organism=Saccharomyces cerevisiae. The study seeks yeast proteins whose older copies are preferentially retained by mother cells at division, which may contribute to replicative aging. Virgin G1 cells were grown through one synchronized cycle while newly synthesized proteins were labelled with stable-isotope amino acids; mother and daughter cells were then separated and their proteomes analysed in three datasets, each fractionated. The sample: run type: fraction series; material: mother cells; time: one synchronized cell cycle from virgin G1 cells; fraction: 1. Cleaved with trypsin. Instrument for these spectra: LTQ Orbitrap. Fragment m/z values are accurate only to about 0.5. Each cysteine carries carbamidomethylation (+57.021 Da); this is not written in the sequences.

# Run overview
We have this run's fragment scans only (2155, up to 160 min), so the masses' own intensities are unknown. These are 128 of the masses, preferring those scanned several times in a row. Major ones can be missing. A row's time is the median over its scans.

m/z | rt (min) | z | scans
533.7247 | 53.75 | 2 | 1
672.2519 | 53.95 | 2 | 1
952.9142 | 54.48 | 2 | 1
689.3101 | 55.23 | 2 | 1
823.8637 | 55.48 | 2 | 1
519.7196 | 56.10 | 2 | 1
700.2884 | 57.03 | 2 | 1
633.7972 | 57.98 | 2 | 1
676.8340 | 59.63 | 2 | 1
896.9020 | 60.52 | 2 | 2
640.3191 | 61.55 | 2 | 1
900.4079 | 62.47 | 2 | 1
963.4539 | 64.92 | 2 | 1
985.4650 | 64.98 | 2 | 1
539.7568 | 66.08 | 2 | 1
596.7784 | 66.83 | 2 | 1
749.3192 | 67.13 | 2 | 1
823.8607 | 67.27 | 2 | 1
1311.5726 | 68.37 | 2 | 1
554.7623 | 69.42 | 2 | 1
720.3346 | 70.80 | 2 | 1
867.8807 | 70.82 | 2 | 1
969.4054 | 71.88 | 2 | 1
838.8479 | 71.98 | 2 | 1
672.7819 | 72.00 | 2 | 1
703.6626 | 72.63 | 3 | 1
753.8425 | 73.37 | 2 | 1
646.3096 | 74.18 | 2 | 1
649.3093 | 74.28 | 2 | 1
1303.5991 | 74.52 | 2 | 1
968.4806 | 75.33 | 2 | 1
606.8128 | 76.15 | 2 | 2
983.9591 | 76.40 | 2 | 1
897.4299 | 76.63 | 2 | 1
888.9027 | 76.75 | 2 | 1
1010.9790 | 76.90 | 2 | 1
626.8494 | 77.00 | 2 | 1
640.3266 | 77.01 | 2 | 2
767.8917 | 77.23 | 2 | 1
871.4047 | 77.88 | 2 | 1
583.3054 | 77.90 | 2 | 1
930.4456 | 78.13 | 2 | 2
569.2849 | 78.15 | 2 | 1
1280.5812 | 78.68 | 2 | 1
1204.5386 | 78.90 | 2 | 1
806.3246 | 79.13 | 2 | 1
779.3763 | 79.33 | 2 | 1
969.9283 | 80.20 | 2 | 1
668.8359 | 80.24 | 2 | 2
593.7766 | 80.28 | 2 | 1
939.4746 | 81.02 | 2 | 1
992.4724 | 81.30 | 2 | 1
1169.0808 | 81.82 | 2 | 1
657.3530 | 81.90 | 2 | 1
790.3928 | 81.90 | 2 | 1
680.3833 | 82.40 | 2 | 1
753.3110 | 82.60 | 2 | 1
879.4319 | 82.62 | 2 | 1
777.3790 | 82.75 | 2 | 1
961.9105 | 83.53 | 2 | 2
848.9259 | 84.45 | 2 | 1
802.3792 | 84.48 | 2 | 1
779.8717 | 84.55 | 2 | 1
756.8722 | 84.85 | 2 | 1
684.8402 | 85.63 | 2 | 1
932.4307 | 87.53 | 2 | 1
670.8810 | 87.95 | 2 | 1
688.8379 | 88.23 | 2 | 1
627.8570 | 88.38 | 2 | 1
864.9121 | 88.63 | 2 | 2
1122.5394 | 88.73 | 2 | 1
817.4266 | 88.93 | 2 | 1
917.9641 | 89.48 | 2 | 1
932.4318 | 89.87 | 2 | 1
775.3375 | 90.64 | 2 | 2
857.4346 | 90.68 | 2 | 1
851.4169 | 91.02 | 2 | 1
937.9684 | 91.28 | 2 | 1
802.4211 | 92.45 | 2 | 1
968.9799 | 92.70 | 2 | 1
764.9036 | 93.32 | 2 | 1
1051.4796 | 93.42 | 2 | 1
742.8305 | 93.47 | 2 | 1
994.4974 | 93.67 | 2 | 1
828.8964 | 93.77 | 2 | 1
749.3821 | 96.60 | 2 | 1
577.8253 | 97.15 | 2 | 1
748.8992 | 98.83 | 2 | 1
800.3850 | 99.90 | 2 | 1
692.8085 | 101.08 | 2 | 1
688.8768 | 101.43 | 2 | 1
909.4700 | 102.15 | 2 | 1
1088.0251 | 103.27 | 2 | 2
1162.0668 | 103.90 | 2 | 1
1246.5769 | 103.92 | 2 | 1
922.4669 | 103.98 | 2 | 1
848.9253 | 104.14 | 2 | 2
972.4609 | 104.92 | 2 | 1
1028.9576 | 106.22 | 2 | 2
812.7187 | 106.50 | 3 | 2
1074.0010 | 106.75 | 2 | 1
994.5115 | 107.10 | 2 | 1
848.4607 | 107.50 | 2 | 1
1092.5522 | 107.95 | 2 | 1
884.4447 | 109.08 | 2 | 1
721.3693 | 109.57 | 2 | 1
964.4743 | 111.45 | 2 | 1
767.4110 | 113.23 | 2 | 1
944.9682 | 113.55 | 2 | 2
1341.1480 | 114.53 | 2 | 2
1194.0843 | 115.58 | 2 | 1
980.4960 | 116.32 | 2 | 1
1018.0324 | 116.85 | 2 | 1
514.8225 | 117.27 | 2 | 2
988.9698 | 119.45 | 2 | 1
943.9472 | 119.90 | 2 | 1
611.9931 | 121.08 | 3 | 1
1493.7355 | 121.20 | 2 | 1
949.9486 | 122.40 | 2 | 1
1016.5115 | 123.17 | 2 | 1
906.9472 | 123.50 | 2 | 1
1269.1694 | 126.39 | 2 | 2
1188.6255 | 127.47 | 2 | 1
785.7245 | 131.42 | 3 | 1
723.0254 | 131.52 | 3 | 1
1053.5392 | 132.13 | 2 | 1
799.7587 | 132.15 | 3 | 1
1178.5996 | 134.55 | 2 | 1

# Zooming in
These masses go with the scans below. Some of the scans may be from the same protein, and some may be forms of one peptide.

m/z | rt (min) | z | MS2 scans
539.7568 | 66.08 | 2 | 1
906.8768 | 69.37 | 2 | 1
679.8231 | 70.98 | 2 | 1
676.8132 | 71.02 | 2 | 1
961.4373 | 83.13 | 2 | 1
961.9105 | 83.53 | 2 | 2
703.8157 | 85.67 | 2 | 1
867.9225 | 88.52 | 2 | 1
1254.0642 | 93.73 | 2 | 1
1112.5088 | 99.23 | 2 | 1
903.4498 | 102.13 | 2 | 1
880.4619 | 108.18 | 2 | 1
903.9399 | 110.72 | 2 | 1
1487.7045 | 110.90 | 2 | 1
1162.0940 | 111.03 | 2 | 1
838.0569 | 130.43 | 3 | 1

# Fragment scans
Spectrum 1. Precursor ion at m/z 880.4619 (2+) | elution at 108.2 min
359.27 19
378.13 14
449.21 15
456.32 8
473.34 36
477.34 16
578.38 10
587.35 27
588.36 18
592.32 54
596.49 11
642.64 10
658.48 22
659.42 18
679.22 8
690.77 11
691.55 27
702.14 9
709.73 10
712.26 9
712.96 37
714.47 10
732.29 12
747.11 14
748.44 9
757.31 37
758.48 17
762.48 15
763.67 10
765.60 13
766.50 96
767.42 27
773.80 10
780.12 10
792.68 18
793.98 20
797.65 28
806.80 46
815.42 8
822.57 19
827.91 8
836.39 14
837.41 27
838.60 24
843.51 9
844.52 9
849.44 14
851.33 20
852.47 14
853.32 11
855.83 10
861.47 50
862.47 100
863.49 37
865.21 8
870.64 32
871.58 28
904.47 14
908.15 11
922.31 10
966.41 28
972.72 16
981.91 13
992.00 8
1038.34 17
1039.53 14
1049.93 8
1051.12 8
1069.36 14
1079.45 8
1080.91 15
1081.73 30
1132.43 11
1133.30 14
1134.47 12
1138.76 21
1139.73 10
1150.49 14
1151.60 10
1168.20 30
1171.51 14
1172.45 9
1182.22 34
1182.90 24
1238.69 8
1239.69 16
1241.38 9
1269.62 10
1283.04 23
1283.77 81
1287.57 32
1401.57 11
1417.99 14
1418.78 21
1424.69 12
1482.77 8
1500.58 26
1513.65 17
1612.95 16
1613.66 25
Candidates:
- FDDVTTDQFVLNVIK(+6.02) - 0.99
Peak assignments: y5 (592.32), y6 (691.55), y8 (966.41), y9 (1081.73), y11 (1283.77), y11++ (642.64), y14 (1612.95), y14++ (806.80), b3 (378.13), b4 (477.34), b5 (578.38), b6 (679.22), b8 (922.31), b9 (1069.36), b10-H2O (1150.49), a4 (449.21), b10-H2O M+1 (1151.60)

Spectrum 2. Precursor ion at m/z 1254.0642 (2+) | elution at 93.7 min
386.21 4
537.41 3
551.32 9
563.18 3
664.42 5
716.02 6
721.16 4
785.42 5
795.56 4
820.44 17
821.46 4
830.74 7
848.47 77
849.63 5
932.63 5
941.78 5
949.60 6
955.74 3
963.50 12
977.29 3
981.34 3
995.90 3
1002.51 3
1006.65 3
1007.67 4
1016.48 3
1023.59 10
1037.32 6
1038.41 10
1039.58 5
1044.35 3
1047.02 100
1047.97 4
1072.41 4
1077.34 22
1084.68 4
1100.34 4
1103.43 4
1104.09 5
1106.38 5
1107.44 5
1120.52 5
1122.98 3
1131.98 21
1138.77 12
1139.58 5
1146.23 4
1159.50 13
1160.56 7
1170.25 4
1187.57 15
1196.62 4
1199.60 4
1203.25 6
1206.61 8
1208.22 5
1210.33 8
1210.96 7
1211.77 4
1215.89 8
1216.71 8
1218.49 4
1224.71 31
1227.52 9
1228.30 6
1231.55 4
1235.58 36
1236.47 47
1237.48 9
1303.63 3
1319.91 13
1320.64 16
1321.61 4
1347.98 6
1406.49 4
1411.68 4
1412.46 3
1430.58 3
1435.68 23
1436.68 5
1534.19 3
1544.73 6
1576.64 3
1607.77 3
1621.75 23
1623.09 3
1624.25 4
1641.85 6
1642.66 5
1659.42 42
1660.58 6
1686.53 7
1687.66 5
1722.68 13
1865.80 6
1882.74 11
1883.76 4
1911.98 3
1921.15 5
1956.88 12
Candidates:
- EDGLPLCTSVDNENDPSLFEQK - 0.99
Peak assignments: y4 (551.32), y5 (664.42), y7 (848.47), y8 (963.50), y10 (1206.61), y11 (1320.64), y12 (1435.68), y14 (1621.75), y15 (1722.68), y16 (1882.74), y18++ (1047.02), y20++ (1131.98), b7 (785.42), b10 (1072.41), b11 (1187.57), b13 (1430.58), b14 (1544.73), b18 (1956.88), y3-H2O (386.21), y11-NH3 (1303.63), y16-NH3 (1865.80), a11 (1159.50), y7 M+1 (849.63), y11 M+1 (1321.61), y12 M+1 (1436.68), y16 M+1 (1883.76)

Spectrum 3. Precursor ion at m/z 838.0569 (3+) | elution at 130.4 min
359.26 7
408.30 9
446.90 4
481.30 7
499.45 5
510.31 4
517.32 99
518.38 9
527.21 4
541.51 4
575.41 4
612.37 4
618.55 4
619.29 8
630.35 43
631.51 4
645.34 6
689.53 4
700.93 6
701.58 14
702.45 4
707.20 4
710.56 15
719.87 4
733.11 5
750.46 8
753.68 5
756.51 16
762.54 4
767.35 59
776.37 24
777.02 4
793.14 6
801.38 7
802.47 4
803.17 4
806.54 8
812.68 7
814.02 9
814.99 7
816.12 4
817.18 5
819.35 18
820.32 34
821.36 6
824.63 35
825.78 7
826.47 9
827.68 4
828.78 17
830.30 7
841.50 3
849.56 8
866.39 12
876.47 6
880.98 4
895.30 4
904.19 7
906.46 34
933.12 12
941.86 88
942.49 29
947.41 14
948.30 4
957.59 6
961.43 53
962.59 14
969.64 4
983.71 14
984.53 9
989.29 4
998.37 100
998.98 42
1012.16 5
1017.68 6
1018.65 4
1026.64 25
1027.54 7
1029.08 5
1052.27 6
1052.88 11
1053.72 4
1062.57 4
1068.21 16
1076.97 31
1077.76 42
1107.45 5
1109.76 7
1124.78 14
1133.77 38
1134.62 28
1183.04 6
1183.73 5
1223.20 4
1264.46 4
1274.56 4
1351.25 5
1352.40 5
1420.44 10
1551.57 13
Candidates:
- DEPNYTENFIQSIMEAIPEGSK - 0.99
Peak assignments: y5 (517.32), y6 (630.35), y7 (701.58), y8 (830.30), y9 (961.43), y12++ (645.34), y17++ (947.41), y18++ (1029.08), b5 (619.29), b12++ (719.87), b13 (1551.57), b13++ (776.37), b15++ (906.46), b16++ (941.86), b17++ (998.37), b21++ (1183.73), b13-H2O++ (767.35), b16-H2O++ (933.12), y5 M+1 (518.38), y6 M+1 (631.51), y7 M+1 (702.45), y9 M+1 (962.59)

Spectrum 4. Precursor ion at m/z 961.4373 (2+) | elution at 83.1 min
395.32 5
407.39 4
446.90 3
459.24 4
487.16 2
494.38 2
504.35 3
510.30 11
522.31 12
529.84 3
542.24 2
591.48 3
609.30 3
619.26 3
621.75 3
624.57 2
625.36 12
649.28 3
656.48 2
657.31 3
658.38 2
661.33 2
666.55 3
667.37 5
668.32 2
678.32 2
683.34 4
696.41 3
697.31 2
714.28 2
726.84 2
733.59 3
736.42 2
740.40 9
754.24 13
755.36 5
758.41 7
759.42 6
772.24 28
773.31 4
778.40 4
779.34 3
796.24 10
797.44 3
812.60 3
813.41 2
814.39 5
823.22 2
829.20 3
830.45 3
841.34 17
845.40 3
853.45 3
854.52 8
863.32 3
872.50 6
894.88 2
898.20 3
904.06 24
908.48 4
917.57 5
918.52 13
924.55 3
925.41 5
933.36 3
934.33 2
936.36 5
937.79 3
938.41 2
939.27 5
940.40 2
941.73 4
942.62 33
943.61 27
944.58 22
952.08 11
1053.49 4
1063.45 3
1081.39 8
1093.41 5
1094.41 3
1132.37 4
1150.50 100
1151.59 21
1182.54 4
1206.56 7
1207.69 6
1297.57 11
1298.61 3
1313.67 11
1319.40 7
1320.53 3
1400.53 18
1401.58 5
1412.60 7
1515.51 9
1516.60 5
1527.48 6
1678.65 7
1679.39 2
Candidates:
- DKYDSYPVLTDDDTFK - 0.99
Peak assignments: y3 (395.32), y4 (510.30), y5 (625.36), y6 (740.40), y7 (841.34), y10 (1150.50), y11 (1313.67), y12 (1400.53), y13 (1515.51), y14 (1678.65), y15++ (904.06), b4 (522.31), b5 (609.30), b6 (772.24), b9 (1081.39), b10 (1182.54), b11 (1297.57), b12 (1412.60), b13 (1527.48), y8-H2O (936.36), b6-H2O (754.24), b9-H2O (1063.45), precursor-H2O++ (952.08), b6 M+1 (773.31), y10 M+1 (1151.59), b11 M+1 (1298.61), y12 M+1 (1401.58), y13 M+1 (1516.60)

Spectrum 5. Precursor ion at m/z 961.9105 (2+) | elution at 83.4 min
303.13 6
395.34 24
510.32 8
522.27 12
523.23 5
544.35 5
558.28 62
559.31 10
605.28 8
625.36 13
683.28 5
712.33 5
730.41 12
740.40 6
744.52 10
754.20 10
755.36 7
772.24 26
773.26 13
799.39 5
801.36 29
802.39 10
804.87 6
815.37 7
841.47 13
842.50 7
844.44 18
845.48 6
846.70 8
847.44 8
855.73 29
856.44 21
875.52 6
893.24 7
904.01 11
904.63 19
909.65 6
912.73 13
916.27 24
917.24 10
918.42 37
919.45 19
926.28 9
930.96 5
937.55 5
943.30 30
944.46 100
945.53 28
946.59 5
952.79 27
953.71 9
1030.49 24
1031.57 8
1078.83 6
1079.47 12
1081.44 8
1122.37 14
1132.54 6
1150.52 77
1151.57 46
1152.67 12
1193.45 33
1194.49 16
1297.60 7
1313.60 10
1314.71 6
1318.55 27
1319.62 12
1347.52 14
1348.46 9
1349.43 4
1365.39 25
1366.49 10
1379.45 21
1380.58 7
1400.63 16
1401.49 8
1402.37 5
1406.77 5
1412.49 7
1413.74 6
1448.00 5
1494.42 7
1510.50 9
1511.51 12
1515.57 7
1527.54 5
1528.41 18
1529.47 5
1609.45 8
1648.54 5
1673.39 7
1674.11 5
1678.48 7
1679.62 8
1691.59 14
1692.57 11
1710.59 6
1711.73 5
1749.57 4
Candidates:
- VITDDGEYNDGWYYGR - 0.99
Peak assignments: y3 (395.34), y4 (558.28), y5 (744.52), y6 (801.36), y7 (916.27), y8 (1030.49), y9 (1193.45), y11 (1379.45), y12 (1494.42), y13 (1609.45), y14 (1710.59), y14++ (855.73), b5 (544.35), b7 (730.41), b8 (893.24), b10 (1122.37), b12 (1365.39), b13 (1528.41), b14 (1691.59), b7-H2O (712.33), b8-H2O (875.52), b12-H2O (1347.52), b13-H2O (1510.50), b13-NH3 (1511.51), precursor-H2O++ (952.79), y4 M+1 (559.31), y6 M+1 (802.39), y7 M+1 (917.24), y8 M+1 (1031.57), y9 M+1 (1194.49), b12 M+1 (1366.49), y11 M+1 (1380.58), b13 M+1 (1529.47), b14 M+1 (1692.57), y14 M+1 (1711.73)

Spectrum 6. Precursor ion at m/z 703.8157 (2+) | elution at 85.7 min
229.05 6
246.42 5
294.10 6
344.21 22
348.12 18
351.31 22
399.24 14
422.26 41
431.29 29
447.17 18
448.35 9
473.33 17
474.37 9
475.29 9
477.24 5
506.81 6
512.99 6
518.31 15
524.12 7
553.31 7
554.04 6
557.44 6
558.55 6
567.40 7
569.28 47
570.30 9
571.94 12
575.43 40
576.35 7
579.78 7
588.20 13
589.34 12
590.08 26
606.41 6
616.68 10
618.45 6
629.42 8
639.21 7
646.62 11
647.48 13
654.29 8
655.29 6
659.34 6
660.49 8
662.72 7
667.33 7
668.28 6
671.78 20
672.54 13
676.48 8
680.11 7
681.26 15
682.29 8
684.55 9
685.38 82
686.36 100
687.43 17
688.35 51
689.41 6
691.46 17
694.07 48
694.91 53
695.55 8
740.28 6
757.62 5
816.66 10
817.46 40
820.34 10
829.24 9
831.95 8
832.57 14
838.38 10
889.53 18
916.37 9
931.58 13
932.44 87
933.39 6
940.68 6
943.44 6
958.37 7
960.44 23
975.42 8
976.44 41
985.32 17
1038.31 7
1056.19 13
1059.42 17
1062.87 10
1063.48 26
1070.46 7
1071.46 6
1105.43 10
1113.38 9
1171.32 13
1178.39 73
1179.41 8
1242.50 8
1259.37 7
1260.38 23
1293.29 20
Candidates:
- IDDMDELM(+15.99)AGFK(+6.02) - 0.99
Peak assignments: y5 (575.43), y6 (688.35), y7 (817.46), y8 (932.44), y9 (1063.48), y10 (1178.39), y11 (1293.29), y11++ (647.48), b2 (229.05), b3 (344.21), b5 (590.08), a4 (447.17), precursor-H2O++ (694.91), y5 M+1 (576.35), y6 M+1 (689.41), y8 M+1 (933.39), y10 M+1 (1179.41)

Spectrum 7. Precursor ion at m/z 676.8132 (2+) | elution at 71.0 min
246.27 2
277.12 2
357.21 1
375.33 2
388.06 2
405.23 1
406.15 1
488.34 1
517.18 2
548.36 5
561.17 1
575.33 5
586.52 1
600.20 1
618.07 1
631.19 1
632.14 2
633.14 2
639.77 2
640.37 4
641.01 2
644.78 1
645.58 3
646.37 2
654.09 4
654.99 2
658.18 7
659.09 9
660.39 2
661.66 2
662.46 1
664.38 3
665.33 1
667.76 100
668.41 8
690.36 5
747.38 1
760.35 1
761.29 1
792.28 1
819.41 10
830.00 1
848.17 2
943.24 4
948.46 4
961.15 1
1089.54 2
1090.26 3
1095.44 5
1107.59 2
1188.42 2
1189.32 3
Candidates:
- QEFEEDSLEVK - 0.99
Peak assignments: y2 (246.27), y3 (375.33), y4 (488.34), y5 (575.33), y6 (690.36), y7 (819.41), y8 (948.46), y9 (1095.44), y9++ (548.36), b4-NH3 (517.18), precursor-H2O++ (667.76)

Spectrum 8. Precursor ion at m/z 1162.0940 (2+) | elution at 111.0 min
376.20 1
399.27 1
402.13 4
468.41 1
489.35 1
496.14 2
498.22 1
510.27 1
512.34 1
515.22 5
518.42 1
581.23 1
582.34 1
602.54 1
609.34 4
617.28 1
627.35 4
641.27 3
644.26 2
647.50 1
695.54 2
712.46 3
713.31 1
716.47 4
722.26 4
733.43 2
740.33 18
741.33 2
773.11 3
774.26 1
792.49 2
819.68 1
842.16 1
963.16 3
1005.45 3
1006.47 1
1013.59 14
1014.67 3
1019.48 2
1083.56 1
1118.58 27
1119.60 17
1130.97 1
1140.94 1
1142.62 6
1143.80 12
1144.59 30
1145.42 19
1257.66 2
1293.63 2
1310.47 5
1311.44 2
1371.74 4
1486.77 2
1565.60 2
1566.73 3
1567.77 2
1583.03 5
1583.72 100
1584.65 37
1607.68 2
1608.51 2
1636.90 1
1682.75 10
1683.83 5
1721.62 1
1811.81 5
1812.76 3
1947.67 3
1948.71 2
Candidates:
- GLDIIEVPDNDEPSLNLLSGGR - 0.99
Peak assignments: y7 (716.47), y10 (1013.59), y11 (1142.62), y13 (1371.74), y15 (1583.72), y15++ (792.49), y16 (1682.75), y17 (1811.81), y18++ (963.16), y19++ (1019.48), b6 (641.27), b7 (740.33), b12 (1310.47), y15-H2O (1565.60), y15-NH3 (1566.73), b7-H2O (722.26), a7 (712.46), b7 M+1 (741.33), y10 M+1 (1014.67), b12 M+1 (1311.44), y15-NH3 M+1 (1567.77), y15 M+1 (1584.65), y16 M+1 (1683.83), y17 M+1 (1812.76)

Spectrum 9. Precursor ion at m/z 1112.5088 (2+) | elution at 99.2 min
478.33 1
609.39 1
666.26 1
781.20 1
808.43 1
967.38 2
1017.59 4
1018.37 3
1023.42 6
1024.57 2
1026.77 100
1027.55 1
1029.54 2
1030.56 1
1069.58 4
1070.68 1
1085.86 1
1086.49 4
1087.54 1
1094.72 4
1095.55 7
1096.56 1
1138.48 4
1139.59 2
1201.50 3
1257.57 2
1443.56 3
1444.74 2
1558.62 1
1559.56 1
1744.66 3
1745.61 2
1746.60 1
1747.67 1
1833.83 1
Candidates:
- GDPPIGEDWLDSQSNESPFK(+6.02) - 0.90
Peak assignments: y9 (1029.54), y12 (1443.56), y15 (1744.66), y18++ (1026.77), b7 (666.26), b9 (967.38), y18-H2O++ (1017.59), y9 M+1 (1030.56), y12 M+1 (1444.74), y15 M+1 (1745.61)

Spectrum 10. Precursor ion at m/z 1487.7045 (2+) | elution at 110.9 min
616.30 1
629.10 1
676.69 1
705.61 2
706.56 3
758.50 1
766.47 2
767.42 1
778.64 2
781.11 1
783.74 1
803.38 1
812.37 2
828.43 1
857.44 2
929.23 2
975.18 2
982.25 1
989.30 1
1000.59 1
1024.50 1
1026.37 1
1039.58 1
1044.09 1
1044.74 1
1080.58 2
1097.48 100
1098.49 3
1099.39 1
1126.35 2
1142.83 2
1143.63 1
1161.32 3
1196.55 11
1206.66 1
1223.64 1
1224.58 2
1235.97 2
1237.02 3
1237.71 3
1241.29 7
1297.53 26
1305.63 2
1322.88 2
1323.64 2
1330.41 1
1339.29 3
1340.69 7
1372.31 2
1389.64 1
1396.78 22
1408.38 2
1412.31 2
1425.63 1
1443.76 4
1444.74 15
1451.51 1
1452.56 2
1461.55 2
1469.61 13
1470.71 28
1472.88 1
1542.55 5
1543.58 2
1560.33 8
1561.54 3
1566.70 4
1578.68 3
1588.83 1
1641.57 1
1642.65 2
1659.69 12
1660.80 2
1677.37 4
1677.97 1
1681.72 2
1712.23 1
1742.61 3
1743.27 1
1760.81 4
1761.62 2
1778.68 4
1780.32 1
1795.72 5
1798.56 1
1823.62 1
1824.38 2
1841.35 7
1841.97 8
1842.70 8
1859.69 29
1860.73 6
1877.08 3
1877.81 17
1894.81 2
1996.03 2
Candidates:
- ETAENYLGTTVNDAVVTVPAYFNDSQR - 0.99
Peak assignments: y6 (766.47), y9 (1097.48), y10 (1196.55), y11 (1297.53), y12 (1396.78), y14 (1566.70), y16 (1795.72), y18 (1996.03), b15 (1578.68), b18 (1877.81), b11-H2O (1161.32), b16-H2O (1659.69), b17-H2O (1760.81), b18-H2O (1859.69), y6 M+1 (767.42), y9 M+1 (1098.49), b17-H2O M+1 (1761.62)

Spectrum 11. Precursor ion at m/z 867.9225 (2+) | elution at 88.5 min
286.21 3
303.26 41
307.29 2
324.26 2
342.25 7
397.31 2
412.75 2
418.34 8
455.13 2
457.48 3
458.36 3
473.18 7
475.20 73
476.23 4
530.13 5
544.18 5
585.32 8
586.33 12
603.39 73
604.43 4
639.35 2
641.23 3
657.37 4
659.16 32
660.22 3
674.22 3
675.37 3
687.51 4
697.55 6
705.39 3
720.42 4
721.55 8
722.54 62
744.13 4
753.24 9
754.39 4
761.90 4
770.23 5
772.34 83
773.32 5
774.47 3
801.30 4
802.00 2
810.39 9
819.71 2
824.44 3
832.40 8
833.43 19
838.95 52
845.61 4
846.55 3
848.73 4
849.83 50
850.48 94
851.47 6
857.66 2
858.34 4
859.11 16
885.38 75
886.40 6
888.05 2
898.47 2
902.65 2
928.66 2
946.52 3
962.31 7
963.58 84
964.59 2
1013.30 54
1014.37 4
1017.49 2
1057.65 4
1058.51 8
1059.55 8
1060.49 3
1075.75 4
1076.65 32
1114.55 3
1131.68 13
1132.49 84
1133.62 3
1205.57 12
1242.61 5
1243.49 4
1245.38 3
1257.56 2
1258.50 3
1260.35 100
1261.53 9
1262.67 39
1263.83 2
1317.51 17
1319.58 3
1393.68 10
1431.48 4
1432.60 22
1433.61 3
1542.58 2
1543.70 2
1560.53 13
Candidates:
- DPEMGEIIQLQGDQR(+6.02) - 0.99
Peak assignments: y6 (722.54), y7 (850.48), y8 (963.58), y9 (1076.65), y10 (1205.57), y10++ (603.39), y11 (1262.67), y12 (1393.68), y13++ (761.90), y14++ (810.39), b3 (342.25), b4 (473.18), b5 (530.13), b6 (659.16), b7 (772.34), b8 (885.38), y6-NH3 (705.39), y7-H2O (832.40), y7-NH3 (833.43), y8-NH3 (946.52), y9-H2O (1058.51), b3-H2O (324.26), b4-H2O (455.13), b6-H2O (641.23), precursor-H2O++ (859.11), b6 M+1 (660.22), b7 M+1 (773.32), y7 M+1 (851.47), b8 M+1 (886.40), y8 M+1 (964.59), y11 M+1 (1263.83)

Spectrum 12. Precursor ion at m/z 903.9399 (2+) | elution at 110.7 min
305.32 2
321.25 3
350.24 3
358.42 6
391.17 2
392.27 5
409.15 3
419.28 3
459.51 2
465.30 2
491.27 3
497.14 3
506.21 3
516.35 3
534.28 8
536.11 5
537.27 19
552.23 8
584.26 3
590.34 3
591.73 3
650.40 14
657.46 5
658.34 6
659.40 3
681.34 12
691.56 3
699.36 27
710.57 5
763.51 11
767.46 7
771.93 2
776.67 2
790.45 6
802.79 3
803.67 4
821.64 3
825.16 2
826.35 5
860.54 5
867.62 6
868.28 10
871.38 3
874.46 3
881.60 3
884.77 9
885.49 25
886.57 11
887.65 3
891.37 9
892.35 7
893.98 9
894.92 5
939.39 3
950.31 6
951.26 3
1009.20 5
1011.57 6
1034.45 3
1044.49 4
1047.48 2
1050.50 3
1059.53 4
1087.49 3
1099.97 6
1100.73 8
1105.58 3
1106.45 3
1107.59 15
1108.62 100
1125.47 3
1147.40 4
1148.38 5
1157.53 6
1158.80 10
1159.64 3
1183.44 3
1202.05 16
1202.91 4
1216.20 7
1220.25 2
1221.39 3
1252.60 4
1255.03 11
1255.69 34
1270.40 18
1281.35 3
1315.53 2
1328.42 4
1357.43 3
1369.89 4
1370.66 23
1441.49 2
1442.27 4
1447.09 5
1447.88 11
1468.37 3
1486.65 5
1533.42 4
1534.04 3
Candidates:
- SDAYDFPLEIISESSK(+6.02) - 0.85
Peak assignments: y9 (1011.57), y10 (1108.62), y11 (1255.69), y12 (1370.66), b5 (552.23), b6 (699.36), b5-H2O (534.28), b6-H2O (681.34), b8-H2O (891.37), a4 (409.15)

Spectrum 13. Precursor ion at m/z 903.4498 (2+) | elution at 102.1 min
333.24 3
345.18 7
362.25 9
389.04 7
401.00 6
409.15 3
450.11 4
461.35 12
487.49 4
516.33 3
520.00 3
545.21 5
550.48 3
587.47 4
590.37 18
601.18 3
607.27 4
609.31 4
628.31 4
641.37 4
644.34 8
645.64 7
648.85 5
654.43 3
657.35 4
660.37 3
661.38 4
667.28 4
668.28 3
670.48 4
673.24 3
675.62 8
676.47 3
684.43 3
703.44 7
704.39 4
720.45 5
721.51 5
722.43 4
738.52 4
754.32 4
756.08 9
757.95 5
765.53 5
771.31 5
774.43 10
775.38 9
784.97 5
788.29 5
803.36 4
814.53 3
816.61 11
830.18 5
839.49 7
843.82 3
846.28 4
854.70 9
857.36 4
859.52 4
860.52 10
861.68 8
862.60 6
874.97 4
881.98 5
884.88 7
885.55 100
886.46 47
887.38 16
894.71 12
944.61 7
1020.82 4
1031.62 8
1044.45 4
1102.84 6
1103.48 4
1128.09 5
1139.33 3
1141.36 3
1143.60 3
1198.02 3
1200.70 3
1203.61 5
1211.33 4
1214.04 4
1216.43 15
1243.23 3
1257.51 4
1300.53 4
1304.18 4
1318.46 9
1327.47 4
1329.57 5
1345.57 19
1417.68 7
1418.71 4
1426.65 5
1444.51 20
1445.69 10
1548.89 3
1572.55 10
Candidates:
- DCIVDTASQLLEVQSK - 0.99
Peak assignments: y3 (362.25), y4 (461.35), y5 (590.37), y6 (703.44), y7 (816.61), y8 (944.61), y9 (1031.62), y11 (1203.61), y12 (1318.46), b3 (389.04), b10 (1103.48), b11 (1216.43), b12 (1345.57), b13 (1444.51), y3-NH3 (345.18), b13-H2O (1426.65), precursor-H2O++ (894.71), b13 M+1 (1445.69)

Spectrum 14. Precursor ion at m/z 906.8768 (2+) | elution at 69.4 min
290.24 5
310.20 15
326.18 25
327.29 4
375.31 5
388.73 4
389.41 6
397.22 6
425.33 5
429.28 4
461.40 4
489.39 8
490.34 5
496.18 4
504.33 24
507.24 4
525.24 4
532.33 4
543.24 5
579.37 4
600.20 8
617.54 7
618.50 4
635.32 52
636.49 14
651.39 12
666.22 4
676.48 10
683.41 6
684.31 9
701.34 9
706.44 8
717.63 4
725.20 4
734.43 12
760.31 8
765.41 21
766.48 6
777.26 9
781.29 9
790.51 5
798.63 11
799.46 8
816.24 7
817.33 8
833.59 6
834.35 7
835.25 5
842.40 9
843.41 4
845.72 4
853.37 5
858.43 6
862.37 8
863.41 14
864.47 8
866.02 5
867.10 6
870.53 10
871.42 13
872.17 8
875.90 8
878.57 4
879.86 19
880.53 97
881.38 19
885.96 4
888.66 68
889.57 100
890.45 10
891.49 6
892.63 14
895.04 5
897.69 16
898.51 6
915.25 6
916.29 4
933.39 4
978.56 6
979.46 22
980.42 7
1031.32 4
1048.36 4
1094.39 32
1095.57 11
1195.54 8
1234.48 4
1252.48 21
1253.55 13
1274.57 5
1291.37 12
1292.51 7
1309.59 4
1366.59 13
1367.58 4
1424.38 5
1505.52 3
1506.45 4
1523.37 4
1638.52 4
Candidates:
- ESETNGTDVDNFDVDR - 0.99
Peak assignments: y2 (290.24), y3 (389.41), y4 (504.33), y5 (651.39), y6 (765.41), y7 (880.53), y8 (979.46), y9 (1094.39), y10 (1195.54), y11 (1252.48), y12 (1366.59), y13++ (734.43), y15++ (842.40), b8 (834.35), b9 (933.39), b10 (1048.36), b12 (1309.59), b13 (1424.38), b15 (1638.52), y7-H2O (862.37), y7-NH3 (863.41), y11-H2O (1234.48), b4-H2O (429.28), b5-H2O (543.24), b6-H2O (600.20), b7-H2O (701.34), b8-H2O (816.24), b8-NH3 (817.33), b9-H2O (915.25), b10-NH3 (1031.32), b14-H2O (1505.52), precursor-H2O++ (897.69), y6 M+1 (766.48), y7-NH3 M+1 (864.47), y7 M+1 (881.38), y8 M+1 (980.42), y9 M+1 (1095.57), y11 M+1 (1253.55), y12 M+1 (1367.58)

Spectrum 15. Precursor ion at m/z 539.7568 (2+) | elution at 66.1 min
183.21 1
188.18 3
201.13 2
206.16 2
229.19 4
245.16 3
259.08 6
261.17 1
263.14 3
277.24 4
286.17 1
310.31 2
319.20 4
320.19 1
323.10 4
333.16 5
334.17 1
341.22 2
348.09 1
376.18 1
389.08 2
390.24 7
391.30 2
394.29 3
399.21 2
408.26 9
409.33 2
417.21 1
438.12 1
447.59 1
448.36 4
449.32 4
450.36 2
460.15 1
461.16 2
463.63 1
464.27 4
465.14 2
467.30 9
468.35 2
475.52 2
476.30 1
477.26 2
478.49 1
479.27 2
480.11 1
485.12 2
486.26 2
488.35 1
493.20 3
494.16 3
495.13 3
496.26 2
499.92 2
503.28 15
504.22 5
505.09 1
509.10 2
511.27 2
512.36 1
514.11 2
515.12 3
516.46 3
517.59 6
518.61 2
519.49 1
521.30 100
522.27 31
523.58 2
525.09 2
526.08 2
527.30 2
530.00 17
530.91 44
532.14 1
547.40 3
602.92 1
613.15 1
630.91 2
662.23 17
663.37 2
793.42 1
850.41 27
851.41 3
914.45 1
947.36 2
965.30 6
Candidates:
- IDGMDVDSVK - 0.99
Peak assignments: y3 (333.16), y4 (448.36), y5 (547.40), y6 (662.23), y8 (850.41), y9 (965.30), precursor-H2O++ (530.91), y6 M+1 (663.37), y8 M+1 (851.41)

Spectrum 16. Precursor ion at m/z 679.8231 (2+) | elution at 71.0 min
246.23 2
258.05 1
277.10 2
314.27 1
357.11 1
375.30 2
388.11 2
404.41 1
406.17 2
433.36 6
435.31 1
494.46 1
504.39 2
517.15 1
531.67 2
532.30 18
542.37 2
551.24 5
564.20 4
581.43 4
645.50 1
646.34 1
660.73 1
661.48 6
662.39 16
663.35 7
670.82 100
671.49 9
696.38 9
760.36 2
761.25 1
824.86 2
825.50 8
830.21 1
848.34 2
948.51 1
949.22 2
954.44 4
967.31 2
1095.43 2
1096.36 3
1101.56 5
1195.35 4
Compared with scan 7, this peptide measures about 6.02 Da heavier. Shifted by that mass: scan 7's y5 to 581.43, y6 to 696.38, y7 to 825.50, y8 to 954.44, y9 to 1101.56.
Candidates:
- QEFEEDSLEVK(+6.02) - 0.99
Peak assignments: y5 (581.43), y6 (696.38), y7 (825.50), y8 (954.44), y9 (1101.56), y9++ (551.24), b6-H2O (760.36), precursor-H2O++ (670.82)

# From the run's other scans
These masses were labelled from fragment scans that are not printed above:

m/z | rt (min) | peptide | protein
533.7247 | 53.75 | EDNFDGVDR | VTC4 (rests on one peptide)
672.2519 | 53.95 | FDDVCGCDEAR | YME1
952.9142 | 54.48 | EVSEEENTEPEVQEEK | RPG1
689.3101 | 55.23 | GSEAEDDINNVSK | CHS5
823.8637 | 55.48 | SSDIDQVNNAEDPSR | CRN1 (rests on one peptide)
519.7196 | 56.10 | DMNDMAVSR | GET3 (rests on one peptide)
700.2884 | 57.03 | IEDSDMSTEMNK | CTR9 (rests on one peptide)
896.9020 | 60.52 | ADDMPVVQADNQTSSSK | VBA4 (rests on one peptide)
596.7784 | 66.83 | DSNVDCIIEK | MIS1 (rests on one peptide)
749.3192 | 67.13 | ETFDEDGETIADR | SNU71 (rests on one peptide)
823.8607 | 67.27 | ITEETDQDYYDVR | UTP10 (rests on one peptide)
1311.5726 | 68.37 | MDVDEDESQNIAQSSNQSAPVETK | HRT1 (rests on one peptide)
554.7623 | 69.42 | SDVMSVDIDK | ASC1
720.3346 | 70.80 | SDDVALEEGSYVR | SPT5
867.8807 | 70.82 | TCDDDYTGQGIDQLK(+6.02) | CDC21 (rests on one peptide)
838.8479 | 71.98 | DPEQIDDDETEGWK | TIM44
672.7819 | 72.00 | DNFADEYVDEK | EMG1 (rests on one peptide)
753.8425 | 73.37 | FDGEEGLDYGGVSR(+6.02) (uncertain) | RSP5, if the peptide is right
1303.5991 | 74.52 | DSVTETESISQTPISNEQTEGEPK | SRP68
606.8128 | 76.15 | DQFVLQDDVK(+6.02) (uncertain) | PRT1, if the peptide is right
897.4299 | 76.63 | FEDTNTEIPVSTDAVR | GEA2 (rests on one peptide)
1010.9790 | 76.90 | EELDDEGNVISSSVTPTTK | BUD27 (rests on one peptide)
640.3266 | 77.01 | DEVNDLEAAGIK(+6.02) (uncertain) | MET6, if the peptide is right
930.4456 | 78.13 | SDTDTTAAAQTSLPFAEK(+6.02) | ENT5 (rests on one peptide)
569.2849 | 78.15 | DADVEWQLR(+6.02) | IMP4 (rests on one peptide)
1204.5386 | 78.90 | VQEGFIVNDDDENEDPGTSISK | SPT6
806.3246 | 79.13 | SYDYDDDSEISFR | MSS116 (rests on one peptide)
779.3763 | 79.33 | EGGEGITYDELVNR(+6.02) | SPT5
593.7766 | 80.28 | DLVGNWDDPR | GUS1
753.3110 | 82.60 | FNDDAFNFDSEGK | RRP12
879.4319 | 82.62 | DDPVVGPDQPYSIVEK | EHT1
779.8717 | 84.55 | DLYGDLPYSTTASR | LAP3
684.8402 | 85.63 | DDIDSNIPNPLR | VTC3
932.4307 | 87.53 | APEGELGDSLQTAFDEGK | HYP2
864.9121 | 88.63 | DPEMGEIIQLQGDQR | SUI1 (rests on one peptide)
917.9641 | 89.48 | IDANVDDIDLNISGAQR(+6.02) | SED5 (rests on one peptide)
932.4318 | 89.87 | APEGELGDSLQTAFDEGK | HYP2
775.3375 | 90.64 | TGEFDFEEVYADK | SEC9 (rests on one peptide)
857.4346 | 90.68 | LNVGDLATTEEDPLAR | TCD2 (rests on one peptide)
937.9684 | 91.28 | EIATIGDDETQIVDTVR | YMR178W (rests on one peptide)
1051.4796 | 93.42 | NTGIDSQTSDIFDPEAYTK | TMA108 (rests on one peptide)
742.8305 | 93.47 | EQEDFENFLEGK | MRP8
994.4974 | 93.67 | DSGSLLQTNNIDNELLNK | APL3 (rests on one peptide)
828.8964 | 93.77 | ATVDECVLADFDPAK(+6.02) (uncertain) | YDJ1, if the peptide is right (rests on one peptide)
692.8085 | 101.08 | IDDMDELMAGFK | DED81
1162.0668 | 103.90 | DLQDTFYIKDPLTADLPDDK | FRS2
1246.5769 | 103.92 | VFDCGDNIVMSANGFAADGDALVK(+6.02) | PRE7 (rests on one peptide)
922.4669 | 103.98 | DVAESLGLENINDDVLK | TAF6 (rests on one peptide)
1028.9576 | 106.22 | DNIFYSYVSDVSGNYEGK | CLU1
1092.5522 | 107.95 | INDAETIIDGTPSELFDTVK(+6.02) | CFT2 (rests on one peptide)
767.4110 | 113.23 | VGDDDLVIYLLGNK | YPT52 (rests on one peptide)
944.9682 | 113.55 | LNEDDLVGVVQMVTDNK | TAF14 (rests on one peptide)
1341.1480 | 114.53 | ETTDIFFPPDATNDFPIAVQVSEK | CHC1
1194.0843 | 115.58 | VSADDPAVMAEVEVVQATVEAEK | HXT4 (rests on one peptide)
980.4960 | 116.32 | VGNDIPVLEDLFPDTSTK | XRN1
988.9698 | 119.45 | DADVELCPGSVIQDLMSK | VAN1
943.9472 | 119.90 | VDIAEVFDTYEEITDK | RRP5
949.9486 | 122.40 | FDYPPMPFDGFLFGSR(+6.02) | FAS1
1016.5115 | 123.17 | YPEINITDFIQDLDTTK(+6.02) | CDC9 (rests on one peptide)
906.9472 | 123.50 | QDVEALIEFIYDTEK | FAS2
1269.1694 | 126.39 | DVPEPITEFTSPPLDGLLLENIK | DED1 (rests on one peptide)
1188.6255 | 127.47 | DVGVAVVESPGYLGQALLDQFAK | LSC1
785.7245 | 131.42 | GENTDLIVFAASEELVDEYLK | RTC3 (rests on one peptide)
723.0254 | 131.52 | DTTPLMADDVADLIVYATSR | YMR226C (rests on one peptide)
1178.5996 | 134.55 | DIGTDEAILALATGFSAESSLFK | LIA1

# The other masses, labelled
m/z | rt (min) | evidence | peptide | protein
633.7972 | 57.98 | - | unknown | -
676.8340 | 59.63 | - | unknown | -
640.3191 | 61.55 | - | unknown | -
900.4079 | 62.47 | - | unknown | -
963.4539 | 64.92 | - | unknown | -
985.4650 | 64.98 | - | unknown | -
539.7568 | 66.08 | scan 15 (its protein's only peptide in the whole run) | IDGMDVDSVK | RPC82 (rests on one peptide)
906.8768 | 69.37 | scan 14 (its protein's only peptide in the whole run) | ESETNGTDVDNFDVDR | COG2 (rests on one peptide)
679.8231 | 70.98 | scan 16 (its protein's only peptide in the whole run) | QEFEEDSLEVK(+6.02) | GCN20 (rests on one peptide)
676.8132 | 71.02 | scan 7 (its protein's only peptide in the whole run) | QEFEEDSLEVK | GCN20 (rests on one peptide)
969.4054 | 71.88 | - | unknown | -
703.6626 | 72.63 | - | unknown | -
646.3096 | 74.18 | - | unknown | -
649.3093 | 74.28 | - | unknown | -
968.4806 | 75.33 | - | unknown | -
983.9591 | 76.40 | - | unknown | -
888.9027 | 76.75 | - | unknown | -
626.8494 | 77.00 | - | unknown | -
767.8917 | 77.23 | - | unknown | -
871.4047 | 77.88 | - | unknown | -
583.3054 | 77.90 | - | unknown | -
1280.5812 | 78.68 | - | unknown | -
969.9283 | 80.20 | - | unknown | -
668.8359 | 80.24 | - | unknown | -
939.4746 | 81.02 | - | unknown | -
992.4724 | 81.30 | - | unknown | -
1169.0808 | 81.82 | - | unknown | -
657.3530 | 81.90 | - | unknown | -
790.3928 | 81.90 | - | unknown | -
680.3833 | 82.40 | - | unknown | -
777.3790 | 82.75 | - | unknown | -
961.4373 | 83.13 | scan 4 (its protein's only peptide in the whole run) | DKYDSYPVLTDDDTFK | TSL1 (rests on one peptide)
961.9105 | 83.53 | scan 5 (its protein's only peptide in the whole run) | VITDDGEYNDGWYYGR | BOI1 (rests on one peptide)
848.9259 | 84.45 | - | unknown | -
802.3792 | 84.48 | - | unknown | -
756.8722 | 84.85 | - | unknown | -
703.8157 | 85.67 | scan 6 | IDDMDELM(+15.99)AGFK(+6.02) | DED81
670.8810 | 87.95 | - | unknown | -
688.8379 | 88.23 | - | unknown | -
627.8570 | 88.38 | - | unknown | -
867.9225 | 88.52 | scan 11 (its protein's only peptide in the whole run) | DPEMGEIIQLQGDQR(+6.02) | SUI1 (rests on one peptide)
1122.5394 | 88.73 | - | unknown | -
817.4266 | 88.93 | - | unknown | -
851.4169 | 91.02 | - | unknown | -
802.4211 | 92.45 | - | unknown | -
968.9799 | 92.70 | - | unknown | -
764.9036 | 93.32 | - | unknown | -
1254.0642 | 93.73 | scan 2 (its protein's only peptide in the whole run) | EDGLPLCTSVDNENDPSLFEQK | SEC22 (rests on one peptide)
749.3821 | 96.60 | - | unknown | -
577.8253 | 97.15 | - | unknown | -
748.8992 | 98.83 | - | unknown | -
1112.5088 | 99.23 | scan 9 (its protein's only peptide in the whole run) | GDPPIGEDWLDSQSNESPFK(+6.02) | MET12 (rests on one peptide)
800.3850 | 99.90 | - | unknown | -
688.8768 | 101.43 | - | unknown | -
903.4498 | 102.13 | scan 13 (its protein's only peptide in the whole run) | DCIVDTASQLLEVQSK | YGL039W (rests on one peptide)
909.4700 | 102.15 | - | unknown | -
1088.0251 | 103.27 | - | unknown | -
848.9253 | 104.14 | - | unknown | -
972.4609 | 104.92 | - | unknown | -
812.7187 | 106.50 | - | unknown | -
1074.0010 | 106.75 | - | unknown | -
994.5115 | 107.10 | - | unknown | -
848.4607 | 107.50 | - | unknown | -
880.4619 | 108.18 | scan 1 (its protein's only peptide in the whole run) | FDDVTTDQFVLNVIK(+6.02) | YUH1 (rests on one peptide)
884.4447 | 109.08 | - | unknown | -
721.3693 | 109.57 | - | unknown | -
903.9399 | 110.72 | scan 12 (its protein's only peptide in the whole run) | SDAYDFPLEIISESSK(+6.02) | SEC16 (rests on one peptide)
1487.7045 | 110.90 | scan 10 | ETAENYLGTTVNDAVVTVPAYFNDSQR | SSA3
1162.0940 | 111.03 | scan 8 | GLDIIEVPDNDEPSLNLLSGGR | UTP13
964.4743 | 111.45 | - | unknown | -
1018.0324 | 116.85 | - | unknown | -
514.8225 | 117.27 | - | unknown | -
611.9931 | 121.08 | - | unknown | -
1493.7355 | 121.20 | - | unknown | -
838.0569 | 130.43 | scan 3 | DEPNYTENFIQSIMEAIPEGSK | PGM2
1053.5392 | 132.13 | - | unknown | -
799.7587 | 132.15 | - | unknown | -